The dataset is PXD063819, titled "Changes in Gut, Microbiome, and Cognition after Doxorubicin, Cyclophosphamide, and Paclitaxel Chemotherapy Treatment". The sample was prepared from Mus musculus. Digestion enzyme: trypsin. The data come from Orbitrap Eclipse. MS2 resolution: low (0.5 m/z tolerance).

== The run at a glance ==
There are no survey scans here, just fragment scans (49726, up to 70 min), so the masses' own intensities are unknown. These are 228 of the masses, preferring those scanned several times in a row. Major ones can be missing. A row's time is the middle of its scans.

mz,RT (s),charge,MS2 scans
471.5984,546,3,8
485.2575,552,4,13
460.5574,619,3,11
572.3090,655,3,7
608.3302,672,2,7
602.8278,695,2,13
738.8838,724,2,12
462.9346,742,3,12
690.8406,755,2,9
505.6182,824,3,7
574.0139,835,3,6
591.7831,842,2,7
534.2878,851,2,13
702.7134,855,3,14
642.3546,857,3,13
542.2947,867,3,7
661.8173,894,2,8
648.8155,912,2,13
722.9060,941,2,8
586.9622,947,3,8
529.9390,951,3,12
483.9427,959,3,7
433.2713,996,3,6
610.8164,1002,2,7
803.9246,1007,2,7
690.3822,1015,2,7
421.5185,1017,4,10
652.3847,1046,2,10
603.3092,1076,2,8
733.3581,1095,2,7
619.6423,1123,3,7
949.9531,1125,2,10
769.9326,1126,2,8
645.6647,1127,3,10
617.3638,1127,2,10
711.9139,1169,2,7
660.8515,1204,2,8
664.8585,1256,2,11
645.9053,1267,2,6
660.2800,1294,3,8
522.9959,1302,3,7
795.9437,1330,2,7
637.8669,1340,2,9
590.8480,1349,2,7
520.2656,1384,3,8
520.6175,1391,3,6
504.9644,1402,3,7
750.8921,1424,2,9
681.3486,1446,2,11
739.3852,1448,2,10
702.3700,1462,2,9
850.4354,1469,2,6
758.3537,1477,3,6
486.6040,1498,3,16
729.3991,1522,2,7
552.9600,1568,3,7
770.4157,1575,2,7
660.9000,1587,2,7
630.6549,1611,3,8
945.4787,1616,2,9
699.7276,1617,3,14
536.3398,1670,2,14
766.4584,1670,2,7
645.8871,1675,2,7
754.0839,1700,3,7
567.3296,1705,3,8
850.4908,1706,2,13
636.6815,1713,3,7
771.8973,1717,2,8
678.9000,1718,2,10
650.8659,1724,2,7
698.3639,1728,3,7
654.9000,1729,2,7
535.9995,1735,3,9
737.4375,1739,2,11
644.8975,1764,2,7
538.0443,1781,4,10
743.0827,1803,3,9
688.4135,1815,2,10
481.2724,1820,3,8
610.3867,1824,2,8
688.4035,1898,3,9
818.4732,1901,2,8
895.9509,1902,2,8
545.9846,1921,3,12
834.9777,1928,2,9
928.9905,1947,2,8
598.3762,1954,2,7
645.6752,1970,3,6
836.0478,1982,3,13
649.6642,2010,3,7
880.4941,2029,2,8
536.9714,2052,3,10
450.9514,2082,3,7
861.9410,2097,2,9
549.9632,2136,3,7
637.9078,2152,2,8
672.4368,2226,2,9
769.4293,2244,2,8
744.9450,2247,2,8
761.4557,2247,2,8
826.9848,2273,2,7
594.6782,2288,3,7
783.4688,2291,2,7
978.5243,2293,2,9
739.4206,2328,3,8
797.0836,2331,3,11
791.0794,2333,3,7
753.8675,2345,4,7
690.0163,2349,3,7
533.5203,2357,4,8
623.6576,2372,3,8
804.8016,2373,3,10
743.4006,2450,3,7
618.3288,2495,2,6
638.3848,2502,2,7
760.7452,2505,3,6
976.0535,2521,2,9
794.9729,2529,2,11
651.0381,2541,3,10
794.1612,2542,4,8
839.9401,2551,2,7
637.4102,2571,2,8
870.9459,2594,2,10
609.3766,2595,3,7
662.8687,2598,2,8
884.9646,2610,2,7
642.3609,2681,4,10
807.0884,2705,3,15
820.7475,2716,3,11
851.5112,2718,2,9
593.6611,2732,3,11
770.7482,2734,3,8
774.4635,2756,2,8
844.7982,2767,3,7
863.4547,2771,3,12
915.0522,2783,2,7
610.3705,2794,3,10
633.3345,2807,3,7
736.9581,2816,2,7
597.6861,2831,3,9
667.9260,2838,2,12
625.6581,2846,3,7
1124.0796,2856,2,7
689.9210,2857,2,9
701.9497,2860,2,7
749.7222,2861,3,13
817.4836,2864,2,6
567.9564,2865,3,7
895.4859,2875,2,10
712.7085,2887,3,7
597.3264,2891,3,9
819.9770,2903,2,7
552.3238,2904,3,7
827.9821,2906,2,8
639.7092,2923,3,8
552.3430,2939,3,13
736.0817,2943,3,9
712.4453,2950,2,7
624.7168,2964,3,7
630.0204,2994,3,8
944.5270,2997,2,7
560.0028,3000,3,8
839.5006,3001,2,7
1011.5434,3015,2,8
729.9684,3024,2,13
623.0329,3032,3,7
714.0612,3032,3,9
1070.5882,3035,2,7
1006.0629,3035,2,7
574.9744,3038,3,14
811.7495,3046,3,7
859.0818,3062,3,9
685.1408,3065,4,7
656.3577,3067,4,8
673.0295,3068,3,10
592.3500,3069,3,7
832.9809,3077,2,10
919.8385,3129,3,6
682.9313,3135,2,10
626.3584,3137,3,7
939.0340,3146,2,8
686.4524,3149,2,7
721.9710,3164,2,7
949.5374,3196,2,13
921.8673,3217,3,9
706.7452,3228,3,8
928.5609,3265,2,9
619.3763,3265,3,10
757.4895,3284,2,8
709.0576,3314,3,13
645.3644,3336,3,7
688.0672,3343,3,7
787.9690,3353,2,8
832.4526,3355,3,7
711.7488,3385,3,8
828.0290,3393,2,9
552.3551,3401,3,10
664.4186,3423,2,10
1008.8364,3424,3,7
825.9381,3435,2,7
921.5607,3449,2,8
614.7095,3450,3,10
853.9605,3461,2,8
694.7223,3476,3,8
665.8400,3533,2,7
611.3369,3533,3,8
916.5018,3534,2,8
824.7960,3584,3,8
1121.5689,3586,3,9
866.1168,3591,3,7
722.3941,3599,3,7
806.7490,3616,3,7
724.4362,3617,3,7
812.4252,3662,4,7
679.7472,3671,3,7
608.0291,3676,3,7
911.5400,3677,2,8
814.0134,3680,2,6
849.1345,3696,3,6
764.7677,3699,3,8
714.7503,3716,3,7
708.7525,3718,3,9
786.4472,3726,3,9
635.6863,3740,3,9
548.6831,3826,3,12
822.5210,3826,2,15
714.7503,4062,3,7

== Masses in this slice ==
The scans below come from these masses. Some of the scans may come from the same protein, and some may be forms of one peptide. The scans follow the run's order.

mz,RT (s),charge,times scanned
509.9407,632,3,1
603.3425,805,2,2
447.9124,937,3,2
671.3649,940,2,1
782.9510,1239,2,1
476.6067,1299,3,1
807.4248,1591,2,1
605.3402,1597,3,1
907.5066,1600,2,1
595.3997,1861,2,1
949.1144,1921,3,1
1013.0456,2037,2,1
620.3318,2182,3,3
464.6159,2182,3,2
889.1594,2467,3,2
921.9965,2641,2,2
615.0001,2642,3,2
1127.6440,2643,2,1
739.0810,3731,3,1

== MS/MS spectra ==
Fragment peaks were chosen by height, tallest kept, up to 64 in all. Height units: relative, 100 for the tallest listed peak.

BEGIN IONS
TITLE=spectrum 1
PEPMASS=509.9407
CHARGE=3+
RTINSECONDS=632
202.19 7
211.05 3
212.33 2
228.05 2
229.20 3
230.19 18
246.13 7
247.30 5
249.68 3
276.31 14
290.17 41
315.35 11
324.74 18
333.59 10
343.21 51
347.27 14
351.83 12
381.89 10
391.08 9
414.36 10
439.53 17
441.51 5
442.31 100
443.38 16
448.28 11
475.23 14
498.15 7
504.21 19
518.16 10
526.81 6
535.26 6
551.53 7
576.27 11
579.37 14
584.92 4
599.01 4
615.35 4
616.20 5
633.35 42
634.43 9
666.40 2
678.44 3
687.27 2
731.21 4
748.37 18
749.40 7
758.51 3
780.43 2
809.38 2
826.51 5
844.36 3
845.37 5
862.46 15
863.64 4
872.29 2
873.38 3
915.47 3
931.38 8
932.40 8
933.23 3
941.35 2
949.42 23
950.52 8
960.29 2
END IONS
Annotated peaks: y2 246.13, y3 347.27, y4 475.23, y5 576.27, y6 633.35, y7 748.37, y8 862.46, y9 949.42, b1 343.21, b2 442.31, b3 579.37, b3(2+) 290.17, b4 666.40, b5 780.43, b6(2+) 448.28, y6-H2O 615.35, y8-H2O 844.36, y8-NH3 845.37, y9-H2O 931.38, y9-NH3 932.40, a2 414.36, prec-H2O(3+) 504.21, b2 iso1 443.38, y6 iso1 634.43, y7 iso1 749.40, y8 iso1 863.64, y9-NH3 iso1 933.23, y9 iso1 950.52
Matches:
* (+229.16)-LVHSNDGTQTAR	99%

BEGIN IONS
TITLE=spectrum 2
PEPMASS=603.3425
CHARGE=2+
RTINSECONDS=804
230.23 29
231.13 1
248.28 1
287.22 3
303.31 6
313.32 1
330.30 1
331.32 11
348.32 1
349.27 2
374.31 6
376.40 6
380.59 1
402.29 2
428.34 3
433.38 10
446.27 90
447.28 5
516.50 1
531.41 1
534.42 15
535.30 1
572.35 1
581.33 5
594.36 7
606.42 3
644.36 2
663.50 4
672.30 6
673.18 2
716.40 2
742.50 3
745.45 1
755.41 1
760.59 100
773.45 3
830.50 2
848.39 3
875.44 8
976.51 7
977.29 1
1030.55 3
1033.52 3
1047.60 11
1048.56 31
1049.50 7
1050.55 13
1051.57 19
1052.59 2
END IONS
Annotated peaks: y1 376.40, y2 433.38, y3 534.42, y4 663.50, y5 760.59, y6 875.44, b1 331.32, b2 446.27, b4 672.30, b5 773.45, b6 830.50, y5-H2O 742.50, b2-H2O 428.34, b5-H2O 755.41, a1 303.31, a4 644.36, b2 iso1 447.28, y3 iso1 535.30, b4 iso1 673.18
Matches:
* (+229.16)-TDPETGK(+229.16)	99%

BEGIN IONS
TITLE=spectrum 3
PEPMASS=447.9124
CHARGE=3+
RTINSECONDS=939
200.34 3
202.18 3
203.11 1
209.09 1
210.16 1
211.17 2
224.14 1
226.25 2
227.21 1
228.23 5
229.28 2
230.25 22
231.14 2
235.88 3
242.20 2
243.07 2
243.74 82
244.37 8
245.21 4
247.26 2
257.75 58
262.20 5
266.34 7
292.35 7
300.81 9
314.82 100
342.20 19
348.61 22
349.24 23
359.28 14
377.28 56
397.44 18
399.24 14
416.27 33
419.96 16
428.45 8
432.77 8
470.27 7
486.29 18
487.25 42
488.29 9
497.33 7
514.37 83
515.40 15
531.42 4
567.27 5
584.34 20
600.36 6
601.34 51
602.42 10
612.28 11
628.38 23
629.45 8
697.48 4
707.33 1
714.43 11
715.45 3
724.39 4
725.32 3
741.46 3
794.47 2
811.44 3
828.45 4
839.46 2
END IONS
Annotated peaks: y2 262.20, y3 359.28, y4 416.27, y5 487.25, y6 601.34, y7 714.43, y8 828.45, b1 377.28, b2 514.37, b2(2+) 257.75, b3 628.38, b3(2+) 314.82, b4 741.46, b5(2+) 428.45, y3-NH3 342.20, y4-NH3 399.24, y5-NH3 470.27, y8-NH3 811.44, b4-NH3 724.39, a1 349.24, a2 486.29, a3 600.36, b9(2+) or y6-NH3 584.34, y5 iso1 488.29, b2 iso1 515.40, y6 iso1 602.42, b3 iso1 629.45, y7 iso1 715.45
Matches:
* (+229.16)-FHNLNAGPSR	99%

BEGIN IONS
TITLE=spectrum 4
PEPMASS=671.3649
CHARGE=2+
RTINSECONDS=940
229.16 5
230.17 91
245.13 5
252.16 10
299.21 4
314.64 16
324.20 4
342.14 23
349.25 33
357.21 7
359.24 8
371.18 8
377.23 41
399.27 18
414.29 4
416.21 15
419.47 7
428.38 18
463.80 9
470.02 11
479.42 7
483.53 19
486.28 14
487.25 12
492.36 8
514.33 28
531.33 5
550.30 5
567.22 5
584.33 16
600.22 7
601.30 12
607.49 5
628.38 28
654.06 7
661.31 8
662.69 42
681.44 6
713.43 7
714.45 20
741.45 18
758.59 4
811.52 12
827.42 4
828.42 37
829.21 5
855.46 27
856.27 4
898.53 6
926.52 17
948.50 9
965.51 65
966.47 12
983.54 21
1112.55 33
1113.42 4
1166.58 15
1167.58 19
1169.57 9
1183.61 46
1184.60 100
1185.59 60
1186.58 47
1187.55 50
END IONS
Same neutral mass as scan 3, in a different charge state and at about the same time. The peaks in common include scan 3's b4, b5(2+), y3, y4, y5, y6, y7 and y8.
Annotated peaks: y3 359.24, y4 416.21, y5 487.25, y6 601.30, y7 714.45, y8 828.42, y9 965.51, b1 377.23, b2 514.33, b3 628.38, b4 741.45, b5 855.46, b5(2+) 428.38, b6 926.52, b6(2+) 463.80, b7 983.54, b7(2+) 492.36, b9 1167.58, y2-NH3 245.13, y3-NH3 342.14, y4-NH3 399.27, y8-NH3 811.52, y9-NH3 948.50, a1 349.25, a2 486.28, a3 600.22, a4 713.43, a5 827.42, a6 898.53, y9(2+) or b7-H2O(2+) 483.53, y6-NH3 or b9(2+) 584.33, prec-H2O(2+) 662.69, b5 iso1 856.27
Matches:
* (+229.16)-FHNLNAGPSR	99%

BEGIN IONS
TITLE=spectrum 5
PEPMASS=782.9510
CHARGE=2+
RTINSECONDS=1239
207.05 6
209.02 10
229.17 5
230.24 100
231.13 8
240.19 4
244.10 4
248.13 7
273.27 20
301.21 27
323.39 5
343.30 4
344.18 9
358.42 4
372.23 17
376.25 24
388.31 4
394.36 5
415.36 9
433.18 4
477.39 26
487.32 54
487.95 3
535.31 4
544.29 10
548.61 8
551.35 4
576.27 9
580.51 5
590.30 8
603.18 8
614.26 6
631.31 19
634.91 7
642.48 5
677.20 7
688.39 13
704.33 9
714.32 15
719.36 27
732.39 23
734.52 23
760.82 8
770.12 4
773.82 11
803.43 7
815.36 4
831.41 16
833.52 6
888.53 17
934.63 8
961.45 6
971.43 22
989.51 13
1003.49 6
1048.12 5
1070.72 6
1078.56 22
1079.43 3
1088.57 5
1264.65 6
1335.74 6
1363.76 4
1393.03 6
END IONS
Annotated peaks: y1 376.25, y2 477.39, y3 576.27, y5 734.52, y6 833.52, y7 934.63, y9 1078.56, y11 1264.65, b1 301.21, b2 372.23, b3 487.32, b4 544.29, b5 631.31, b6 732.39, b7 831.41, b8 888.53, b9 989.51, b10 1088.57, b5-NH3 614.26, b6-H2O 714.32, b9-H2O 971.43, a1 273.27, a2 344.18, a6 704.33, a7 803.43, a9 961.45, prec-H2O(2+) 773.82, y9 iso1 1079.43
Matches:
* (+229.16)-AADGSTVGTVTK(+229.16)	99%

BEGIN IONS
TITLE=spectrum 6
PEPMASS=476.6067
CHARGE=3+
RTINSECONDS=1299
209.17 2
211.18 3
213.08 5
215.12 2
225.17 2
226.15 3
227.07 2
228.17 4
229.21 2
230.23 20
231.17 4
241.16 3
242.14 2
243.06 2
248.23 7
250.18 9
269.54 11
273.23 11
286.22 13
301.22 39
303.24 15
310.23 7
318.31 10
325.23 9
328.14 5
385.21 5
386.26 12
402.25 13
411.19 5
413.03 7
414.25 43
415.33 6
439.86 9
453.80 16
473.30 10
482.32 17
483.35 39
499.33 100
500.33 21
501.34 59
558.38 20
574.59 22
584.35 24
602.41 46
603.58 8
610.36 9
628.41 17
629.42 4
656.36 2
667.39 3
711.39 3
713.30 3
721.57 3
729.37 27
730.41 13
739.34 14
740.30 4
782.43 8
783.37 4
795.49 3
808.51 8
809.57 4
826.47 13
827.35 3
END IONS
Annotated peaks: y2 303.24, y3 402.25, y4 499.33, y4(2+) 250.18, y5 628.41, y6 729.37, y7 826.47, b1 301.22, b3 501.34, b4 602.41, y3-NH3 385.21, y4-NH3 482.32, y5-H2O 610.36, y6-H2O 711.39, b3-H2O 483.35, b4-H2O 584.35, b6-H2O 782.43, a1 273.23, a2 386.26, a3 473.30, y4 iso1 500.33, b4 iso1 603.58, y5 iso1 629.42, y6 iso1 730.41, b6-H2O iso1 783.37, y7 iso1 827.35
Matches:
* (+229.16)-ALSTPTEPVQR	99%

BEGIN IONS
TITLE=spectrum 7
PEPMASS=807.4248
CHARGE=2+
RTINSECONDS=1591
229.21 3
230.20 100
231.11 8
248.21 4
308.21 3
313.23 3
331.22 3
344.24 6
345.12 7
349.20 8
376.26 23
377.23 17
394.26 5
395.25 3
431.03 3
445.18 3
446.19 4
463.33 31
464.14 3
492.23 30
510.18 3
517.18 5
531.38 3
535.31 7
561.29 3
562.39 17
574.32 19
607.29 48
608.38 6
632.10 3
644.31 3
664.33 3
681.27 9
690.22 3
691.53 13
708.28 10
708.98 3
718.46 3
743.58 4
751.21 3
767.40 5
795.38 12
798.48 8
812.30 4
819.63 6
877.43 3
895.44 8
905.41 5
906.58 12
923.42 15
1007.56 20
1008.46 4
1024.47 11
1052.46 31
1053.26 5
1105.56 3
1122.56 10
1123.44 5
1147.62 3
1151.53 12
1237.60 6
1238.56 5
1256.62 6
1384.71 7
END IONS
Annotated peaks: y1 376.26, y2 463.33, y3 562.39, y4 691.53, y6 906.58, y7 1007.56, y8 1122.56, y9 1237.60, b1 377.23, b2 492.23, b3 607.29, b4 708.28, b5 795.38, b6 923.42, b7 1052.46, b8 1151.53, b9 1238.56, y2-NH3 446.19, y8-NH3 1105.56, b6-H2O 905.41, a1 349.20, a5 767.40, a6 895.44, a7 1024.47, prec-H2O(2+) 798.48, y2 iso1 464.14, b3 iso1 608.38, y7 iso1 1008.46, y8 iso1 1123.44
Matches:
* (+229.16)-FDDTSQEVSK(+229.16)	99%

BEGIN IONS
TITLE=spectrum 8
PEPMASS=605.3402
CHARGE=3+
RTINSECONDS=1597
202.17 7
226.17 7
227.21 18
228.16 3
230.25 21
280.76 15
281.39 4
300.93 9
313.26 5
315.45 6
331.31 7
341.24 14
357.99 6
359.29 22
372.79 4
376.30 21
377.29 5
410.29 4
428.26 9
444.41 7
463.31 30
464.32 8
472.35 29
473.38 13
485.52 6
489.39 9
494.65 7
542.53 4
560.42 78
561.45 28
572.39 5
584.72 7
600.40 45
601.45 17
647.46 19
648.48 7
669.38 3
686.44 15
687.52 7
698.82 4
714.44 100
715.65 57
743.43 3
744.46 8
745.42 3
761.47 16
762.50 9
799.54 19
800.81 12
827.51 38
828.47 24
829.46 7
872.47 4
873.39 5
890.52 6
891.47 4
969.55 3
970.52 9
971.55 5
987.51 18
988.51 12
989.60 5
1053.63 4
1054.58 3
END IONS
Annotated peaks: y1 376.30, y2 463.31, y3 560.42, y3(2+) 280.76, y4 647.46, y5 761.47, y6 890.52, y7 987.51, b1 359.29, b2 472.35, b3 600.40, b3(2+) 300.93, b4 714.44, b5 827.51, b7 1053.63, y5-H2O 743.43, y5-NH3 744.46, y6-H2O 872.47, y7-H2O 969.55, y7-NH3 970.52, a1 331.31, a2 444.41, a3 572.39, a4 686.44, a5 799.54, y1 iso1 377.29, y2 iso1 464.32, b2 iso1 473.38, y3 iso1 561.45, b3 iso1 601.45, y4 iso1 648.48, y5-NH3 iso1 745.42, y5 iso1 762.50, b5 iso1 828.47, y6 iso1 891.47, y7-NH3 iso1 971.55, y7 iso1 988.51, b7 iso1 1054.58
Matches:
* (+229.16)-EIQNLPENSPSK(+229.16)	99%

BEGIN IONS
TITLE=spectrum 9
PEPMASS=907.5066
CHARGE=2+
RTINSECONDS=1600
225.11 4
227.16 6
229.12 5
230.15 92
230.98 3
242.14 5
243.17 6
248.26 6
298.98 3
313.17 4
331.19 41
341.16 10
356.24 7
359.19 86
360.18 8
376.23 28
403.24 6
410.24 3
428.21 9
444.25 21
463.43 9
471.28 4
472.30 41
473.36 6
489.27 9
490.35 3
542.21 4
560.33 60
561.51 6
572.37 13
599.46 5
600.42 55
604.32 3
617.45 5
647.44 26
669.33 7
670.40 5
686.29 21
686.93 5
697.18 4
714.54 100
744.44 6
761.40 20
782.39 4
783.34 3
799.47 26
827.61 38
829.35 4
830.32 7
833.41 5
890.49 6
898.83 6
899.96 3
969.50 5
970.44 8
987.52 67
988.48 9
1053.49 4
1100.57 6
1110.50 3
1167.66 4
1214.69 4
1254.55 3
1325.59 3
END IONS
Same neutral mass as scan 8, at another charge and at about the same time. The peaks in common include that scan's b7, y1, y2, y3, y4, y5, y6 and y7.
Annotated peaks: y1 376.23, y2 463.43, y3 560.33, y4 647.44, y5 761.40, y6 890.49, y7 987.52, y8 1100.57, y9 1214.69, b1 359.19, b2 472.30, b3 600.42, b4 714.54, b5 827.61, b7 1053.49, b8 1167.66, b9 1254.55, y5-NH3 744.44, y7-H2O 969.50, y7-NH3 970.44, a1 331.19, a2 444.25, a3 572.37, a4 686.29, a5 799.47, b1 iso1 360.18, b2 iso1 473.36, y3 iso1 561.51, y7 iso1 988.48
Matches:
* (+229.16)-EIQNLPENSPSK(+229.16)	99%

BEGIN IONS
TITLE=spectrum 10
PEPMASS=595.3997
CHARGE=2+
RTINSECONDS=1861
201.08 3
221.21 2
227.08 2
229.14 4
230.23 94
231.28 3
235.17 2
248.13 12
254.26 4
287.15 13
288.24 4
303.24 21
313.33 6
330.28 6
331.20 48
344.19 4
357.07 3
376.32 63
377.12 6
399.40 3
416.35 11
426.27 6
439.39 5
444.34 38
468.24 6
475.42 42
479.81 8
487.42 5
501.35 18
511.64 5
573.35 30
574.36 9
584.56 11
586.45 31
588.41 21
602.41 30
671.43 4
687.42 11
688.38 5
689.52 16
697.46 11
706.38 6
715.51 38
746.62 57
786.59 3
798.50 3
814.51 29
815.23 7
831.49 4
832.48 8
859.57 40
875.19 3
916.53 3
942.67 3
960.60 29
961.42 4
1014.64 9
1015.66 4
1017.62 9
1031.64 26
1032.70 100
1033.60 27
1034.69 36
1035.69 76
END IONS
Annotated peaks: y1 376.32, y2 475.42, y3 588.41, y4 689.52, y5 746.62, y6 859.57, b1 331.20, b2 444.34, b3 501.35, b4 602.41, b5 715.51, b6 814.51, y4-H2O 671.43, b2-H2O 426.27, b5-H2O 697.46, a1 303.24, a2 416.35, a6 786.59, prec-H2O(2+) 586.45
Matches:
* (+229.16)-TLGTIVK(+229.16)	99%

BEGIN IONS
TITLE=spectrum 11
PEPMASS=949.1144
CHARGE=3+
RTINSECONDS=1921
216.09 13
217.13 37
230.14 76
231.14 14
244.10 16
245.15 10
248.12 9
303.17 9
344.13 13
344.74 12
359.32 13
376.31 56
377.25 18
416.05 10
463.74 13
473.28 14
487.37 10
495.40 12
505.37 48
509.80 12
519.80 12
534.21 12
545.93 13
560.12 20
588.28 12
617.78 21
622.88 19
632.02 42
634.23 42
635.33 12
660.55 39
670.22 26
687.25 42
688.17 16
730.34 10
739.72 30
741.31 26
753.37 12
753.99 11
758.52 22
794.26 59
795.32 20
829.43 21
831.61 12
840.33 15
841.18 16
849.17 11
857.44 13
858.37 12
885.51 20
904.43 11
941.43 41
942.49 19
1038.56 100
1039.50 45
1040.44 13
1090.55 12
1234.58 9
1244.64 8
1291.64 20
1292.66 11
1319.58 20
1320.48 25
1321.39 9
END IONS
Annotated peaks: y1 376.31, y2 505.37, y3 634.23, y4 794.26, y5 941.43, y6 1038.56, y6(2+) 519.80, b4 687.25, b4(2+) 344.13, b5 758.52, b6 857.44, b9(2+) 588.28, b10(2+) 632.02, b11 1319.58, b11(2+) 660.55, b12(2+) 753.37, b15(2+) 904.43, b4-NH3 670.22, b5-NH3 741.31, b10-H2O(2+) 622.88, a5 730.34, a8 1090.55, b1 or y1-NH3 359.32, a2 or y2-H2O 487.37, b14(2+) or b6-NH3 840.33, y1 iso1 377.25, y3 iso1 635.33, b4 iso1 688.17, y4 iso1 795.32, y5 iso1 942.49, y6 iso1 1039.50
Matches:
* (+229.16)-ERGDAVC(+57.02)TGSGWSSQPFC(+57.02)EEK(+229.16)	99%

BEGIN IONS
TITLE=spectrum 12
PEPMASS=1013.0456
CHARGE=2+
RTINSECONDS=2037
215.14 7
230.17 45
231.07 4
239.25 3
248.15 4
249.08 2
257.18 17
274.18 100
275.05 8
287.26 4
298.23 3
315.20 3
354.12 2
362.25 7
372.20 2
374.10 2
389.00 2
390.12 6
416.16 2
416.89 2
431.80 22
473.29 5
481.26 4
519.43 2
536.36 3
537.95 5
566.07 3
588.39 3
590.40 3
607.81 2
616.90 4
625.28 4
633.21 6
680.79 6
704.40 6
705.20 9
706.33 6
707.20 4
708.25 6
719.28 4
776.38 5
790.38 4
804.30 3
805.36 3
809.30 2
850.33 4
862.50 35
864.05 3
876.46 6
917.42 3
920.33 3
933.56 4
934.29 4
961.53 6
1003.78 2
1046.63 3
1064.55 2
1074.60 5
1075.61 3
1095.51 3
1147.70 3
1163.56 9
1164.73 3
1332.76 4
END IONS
Annotated peaks: y2 274.18, y4 536.36, y7 850.33, y9 1064.55, y10 1163.56, b1 390.12, b3 862.50, b4 961.53, b5 1074.60, y2-NH3 257.18, y3-NH3 372.20, y6-NH3 776.38, a1 362.25, a4 933.56, a5 1046.63, a6 1147.70, a8 1332.76, b5 iso1 1075.61, y10 iso1 1164.73
Matches:
* (+229.16)-C(+57.02)K(+229.16)DVLTGQEFDVR	99%

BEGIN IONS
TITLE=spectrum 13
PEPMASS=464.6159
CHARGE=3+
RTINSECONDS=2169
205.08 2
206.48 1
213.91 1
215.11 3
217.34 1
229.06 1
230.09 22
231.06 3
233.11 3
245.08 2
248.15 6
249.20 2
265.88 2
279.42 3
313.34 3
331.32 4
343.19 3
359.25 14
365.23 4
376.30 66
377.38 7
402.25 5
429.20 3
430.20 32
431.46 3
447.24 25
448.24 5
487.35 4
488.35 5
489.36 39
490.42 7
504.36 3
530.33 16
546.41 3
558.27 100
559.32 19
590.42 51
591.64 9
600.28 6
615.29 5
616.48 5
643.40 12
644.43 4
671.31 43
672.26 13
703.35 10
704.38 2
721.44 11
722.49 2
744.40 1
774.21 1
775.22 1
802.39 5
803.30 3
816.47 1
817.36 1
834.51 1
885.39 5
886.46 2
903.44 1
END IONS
Annotated peaks: y1 376.30, y2 489.36, y3 590.42, y4 721.44, y5 834.51, b1 359.25, b2 430.20, b3 558.27, b4 671.31, b5 802.39, b6 903.44, y4-H2O 703.35, a3 530.33, a4 643.40, y1 iso1 377.38, y2 iso1 490.42, b3 iso1 559.32, b4 iso1 672.26, y4 iso1 722.49, b5 iso1 803.30
Matches:
* (+229.16)-EAQLMTLK(+229.16)	99%

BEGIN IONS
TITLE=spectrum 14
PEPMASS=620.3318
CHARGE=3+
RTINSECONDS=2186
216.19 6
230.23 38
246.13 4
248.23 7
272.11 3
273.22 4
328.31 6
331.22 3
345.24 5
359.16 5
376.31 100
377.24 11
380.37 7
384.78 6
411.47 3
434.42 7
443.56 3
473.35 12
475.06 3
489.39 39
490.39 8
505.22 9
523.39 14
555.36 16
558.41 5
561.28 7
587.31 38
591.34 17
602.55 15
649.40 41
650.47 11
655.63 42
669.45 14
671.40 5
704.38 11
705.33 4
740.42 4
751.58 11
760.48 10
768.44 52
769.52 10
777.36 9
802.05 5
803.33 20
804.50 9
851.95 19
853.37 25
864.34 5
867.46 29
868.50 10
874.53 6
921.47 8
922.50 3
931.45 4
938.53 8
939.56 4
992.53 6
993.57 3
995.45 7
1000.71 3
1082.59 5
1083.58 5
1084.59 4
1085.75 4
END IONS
Annotated peaks: y1 376.31, y2 489.39, y3 649.40, y4 777.36, y6 921.47, y7 992.53, b4 768.44, b5 867.46, b6 938.53, b7 995.45, b8 1082.59, y4-NH3 760.48, a4 740.42, y2 iso1 490.39, y3 iso1 650.47, b4 iso1 769.52, b5 iso1 868.50, y6 iso1 922.50, b6 iso1 939.56, y7 iso1 993.57
Matches:
* (+229.16)-M(+15.99)YDLVAGSQC(+57.02)LK(+229.16)	99%

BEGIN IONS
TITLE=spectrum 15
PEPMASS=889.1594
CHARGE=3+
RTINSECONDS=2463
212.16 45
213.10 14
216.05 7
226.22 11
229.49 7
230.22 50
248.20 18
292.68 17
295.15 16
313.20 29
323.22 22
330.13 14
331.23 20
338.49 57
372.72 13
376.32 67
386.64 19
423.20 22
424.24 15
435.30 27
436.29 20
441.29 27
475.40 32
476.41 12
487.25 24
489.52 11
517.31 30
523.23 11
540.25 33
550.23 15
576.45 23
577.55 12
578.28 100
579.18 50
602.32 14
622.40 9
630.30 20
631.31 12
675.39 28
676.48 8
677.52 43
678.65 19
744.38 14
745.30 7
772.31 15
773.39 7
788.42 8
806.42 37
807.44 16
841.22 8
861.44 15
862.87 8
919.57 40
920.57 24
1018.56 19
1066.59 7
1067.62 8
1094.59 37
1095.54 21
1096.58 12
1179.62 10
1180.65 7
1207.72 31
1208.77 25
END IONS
Annotated peaks: y1 376.32, y2 475.40, y3 576.45, y4 677.52, y5 806.42, y6 919.57, y7 1018.56, b1 331.23, b3 578.28, b4 675.39, b5 772.31, b8 1094.59, b9 1207.72, a8 1066.59, y2 iso1 476.41, y3 iso1 577.55, b3 iso1 579.18, b4 iso1 676.48, y4 iso1 678.65, b5 iso1 773.39, y5 iso1 807.44, y6 iso1 920.57, b8 iso1 1095.54, b9 iso1 1208.77
Matches:
* (+229.16)-TSC(+57.02)PPPPQIPNTQVIETTVK(+229.16)	99%

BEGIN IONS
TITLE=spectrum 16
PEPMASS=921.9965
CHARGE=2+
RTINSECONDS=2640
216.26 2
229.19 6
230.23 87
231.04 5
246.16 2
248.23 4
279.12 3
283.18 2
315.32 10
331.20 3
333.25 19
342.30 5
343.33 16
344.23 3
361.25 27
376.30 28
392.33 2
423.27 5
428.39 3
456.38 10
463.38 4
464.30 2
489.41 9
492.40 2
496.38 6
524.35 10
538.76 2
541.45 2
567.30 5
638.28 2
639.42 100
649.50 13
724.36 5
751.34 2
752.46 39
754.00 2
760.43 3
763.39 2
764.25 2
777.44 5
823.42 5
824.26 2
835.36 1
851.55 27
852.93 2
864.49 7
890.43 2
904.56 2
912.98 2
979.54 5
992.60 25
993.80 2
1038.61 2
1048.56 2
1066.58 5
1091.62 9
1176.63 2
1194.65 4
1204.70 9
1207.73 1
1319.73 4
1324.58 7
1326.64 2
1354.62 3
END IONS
Relative to scan 14, this peptide measures about 16.00 Da lighter. Shared peaks include that scan's y1, y2, y3, y4 and y7. Moved by the same mass: scan 14's b4 to 752.46, b5 to 851.55, b7 to 979.54, b8 to 1066.58.
Annotated peaks: y1 376.30, y2 489.41, y3 649.50, y4 777.44, y5 864.49, y7 992.60, y8 1091.62, y9 1204.70, y10 1319.73, b1 361.25, b2 524.35, b3 639.42, b4 752.46, b5 851.55, b7 979.54, b8 1066.58, b9 1194.65, b10 1354.62, y4-NH3 760.43, b8-H2O 1048.56, b9-H2O 1176.63, a1 333.25, a2 496.38, a4 724.36, a5 823.42, a8 1038.61, a10 1326.64, y7 iso1 993.80
Matches:
* (+229.16)-MYDLVAGSQC(+57.02)LK(+229.16)	99%

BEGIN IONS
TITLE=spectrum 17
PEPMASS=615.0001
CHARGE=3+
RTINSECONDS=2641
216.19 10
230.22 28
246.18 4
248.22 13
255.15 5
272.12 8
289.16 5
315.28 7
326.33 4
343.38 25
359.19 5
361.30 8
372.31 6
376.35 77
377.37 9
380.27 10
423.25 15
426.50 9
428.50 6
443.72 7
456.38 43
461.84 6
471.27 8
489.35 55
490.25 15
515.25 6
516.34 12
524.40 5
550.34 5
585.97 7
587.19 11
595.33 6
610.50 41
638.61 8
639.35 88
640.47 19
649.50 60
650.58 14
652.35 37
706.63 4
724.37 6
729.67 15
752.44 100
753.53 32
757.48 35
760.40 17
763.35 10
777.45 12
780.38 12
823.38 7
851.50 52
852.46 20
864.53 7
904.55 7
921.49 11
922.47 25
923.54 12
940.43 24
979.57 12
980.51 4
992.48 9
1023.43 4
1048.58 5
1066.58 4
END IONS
The same neutral mass as scan 16, in a different charge state and at about the same time. Shared peaks include scan 16's b7, b8, y1, y2, y3, y4, y5 and y7.
Annotated peaks: y1 376.35, y2 489.35, y3 649.50, y4 777.45, y5 864.53, y6 921.49, y7 992.48, b1 361.30, b2 524.40, b3 639.35, b4 752.44, b5 851.50, b5(2+) 426.50, b6 922.47, b7 979.57, b8 1066.58, y4-NH3 760.40, b8-H2O 1048.58, y1 iso1 377.37, b3 iso1 640.47, y3 iso1 650.58, b4 iso1 753.53, b5 iso1 852.46, b6 iso1 923.54, b7 iso1 980.51
Matches:
* (+229.16)-MYDLVAGSQC(+57.02)LK(+229.16)	99%

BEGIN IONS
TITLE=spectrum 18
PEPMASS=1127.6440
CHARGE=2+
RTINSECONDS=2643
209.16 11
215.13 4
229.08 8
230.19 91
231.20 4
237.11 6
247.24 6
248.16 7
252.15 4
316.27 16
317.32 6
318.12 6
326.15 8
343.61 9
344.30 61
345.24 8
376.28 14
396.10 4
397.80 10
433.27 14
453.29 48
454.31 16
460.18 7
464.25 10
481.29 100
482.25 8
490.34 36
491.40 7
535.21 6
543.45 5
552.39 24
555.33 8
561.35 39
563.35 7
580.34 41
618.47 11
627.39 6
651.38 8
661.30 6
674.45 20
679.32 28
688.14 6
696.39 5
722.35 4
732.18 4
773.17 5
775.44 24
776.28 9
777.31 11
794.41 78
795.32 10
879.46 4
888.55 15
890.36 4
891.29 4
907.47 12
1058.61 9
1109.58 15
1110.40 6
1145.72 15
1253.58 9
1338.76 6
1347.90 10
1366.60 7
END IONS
Annotated peaks: y1 376.28, y2 433.27, y3 490.34, y4 561.35, y5 674.45, y6 775.44, y7 888.55, y9 1058.61, y10 1145.72, y12 1347.90, b1 344.30, b2 481.29, b3 580.34, b4 679.32, b5 794.41, b6 907.47, b8 1109.58, b10 1253.58, b10(2+) 627.39, b11 1366.60, y4-H2O 543.45, b2-NH3 464.25, b3-NH3 563.35, b4-H2O 661.30, b5-NH3 777.31, b6-NH3 890.36, a1 316.27, a2 453.29, a3 552.39, a4 651.38, a6 879.46, a11 1338.76, b2 iso1 482.25, y3 iso1 491.40, y6 iso1 776.28, b5 iso1 795.32, b8 iso1 1110.40
Matches:
* (+229.16)-NHVVDISDSGLITIAGGK(+229.16)	99%

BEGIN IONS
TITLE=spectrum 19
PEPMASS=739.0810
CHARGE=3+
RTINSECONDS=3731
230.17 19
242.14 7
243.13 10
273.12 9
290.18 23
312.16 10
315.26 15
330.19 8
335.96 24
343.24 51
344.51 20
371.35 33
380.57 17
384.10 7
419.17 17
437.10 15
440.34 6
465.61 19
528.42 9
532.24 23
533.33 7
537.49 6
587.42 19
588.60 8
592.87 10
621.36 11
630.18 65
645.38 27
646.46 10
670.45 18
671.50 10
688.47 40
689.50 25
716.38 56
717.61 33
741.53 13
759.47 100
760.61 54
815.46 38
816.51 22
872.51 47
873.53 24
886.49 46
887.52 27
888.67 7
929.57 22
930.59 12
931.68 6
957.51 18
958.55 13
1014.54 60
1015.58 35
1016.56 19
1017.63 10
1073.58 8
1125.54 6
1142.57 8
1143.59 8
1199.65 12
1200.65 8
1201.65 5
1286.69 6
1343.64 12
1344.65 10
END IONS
Annotated peaks: y2 290.18, y3 419.17, y4 532.24, y5 645.38, y6 716.38, y7 815.46, y8 886.49, y9 957.51, y10 1014.54, y11 1142.57, y12 1199.65, y13 1286.69, y14 1343.64, b1 343.24, b2 440.34, b3 587.42, b4 688.47, b5 759.47, b6 872.51, b7 929.57, b9 1073.58, b9(2+) 537.49, b11(2+) 630.18, y2-NH3 273.12, y11-NH3 1125.54, b4-H2O 670.45, a1 315.26, b14-H2O(2+) or b5-H2O 741.53, y4 iso1 533.33, b3 iso1 588.60, y5 iso1 646.46, b4-H2O iso1 671.50, b5 iso1 760.61, y7 iso1 816.51, b6 iso1 873.53, y8 iso1 887.52, b7 iso1 930.59, y9 iso1 958.55, y10 iso1 1015.58, y12 iso1 1200.65, y14 iso1 1344.65
Matches:
* (+229.16)-LPFTALGSGQGAAVALLEDR	99%

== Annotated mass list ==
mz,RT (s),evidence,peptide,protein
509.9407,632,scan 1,(+229.16)-LVHSNDGTQTAR,Smtn
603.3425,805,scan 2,(+229.16)-TDPETGK(+229.16),Gpd2
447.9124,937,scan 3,(+229.16)-FHNLNAGPSR,Gpd2
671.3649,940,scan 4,(+229.16)-FHNLNAGPSR,Gpd2
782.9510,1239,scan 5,(+229.16)-AADGSTVGTVTK(+229.16),Smtn
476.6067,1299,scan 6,(+229.16)-ALSTPTEPVQR,Psmb10
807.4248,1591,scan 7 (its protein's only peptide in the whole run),(+229.16)-FDDTSQEVSK(+229.16),Uaca (rests on one peptide)
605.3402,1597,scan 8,(+229.16)-EIQNLPENSPSK(+229.16),Ero1b
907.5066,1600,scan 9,(+229.16)-EIQNLPENSPSK(+229.16),Ero1b
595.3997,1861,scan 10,(+229.16)-TLGTIVK(+229.16),Cfh
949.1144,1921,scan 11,(+229.16)-ERGDAVC(+57.02)TGSGWSSQPFC(+57.02)EEK(+229.16),Cfh
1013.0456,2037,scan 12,(+229.16)-C(+57.02)K(+229.16)DVLTGQEFDVR,Gpd2
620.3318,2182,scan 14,(+229.16)-M(+15.99)YDLVAGSQC(+57.02)LK(+229.16),Gpd2
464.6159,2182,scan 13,(+229.16)-EAQLMTLK(+229.16),Gpd2
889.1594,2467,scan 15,(+229.16)-TSC(+57.02)PPPPQIPNTQVIETTVK(+229.16),Cfh
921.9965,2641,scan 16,(+229.16)-MYDLVAGSQC(+57.02)LK(+229.16),Gpd2
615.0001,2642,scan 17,(+229.16)-MYDLVAGSQC(+57.02)LK(+229.16),Gpd2
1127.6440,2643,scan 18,(+229.16)-NHVVDISDSGLITIAGGK(+229.16),Gpd2
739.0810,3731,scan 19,(+229.16)-LPFTALGSGQGAAVALLEDR,Psmb10

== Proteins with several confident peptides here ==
- Scans 1 and 5: 2 peptides of Smoothelin (Smtn, Q921U8). These scans cover residues 655-666 and 670-681 of its 923 residues.
- Scans 2, 3, 4, 12, 13, 14, 16, 17 and 18: 6 peptides of Glycerol-3-phosphate dehydrogenase, mitochondrial (Gpd2, Q64521). These scans cover residues 58-65, 179-190, 256-262, 270-282, 419-436 and 454-463 of its 727 residues.
- Scans 6 and 19: 2 peptides of Proteasome subunit beta type-10 (Psmb10, O35955). These scans cover residues 161-180 and 227-237 of its 273 residues.
- Scans 10, 11 and 15: 3 peptides of Complement factor H (Cfh, P06909). These scans cover residues 58-64, 245-265 and 806-825 of its 1234 residues.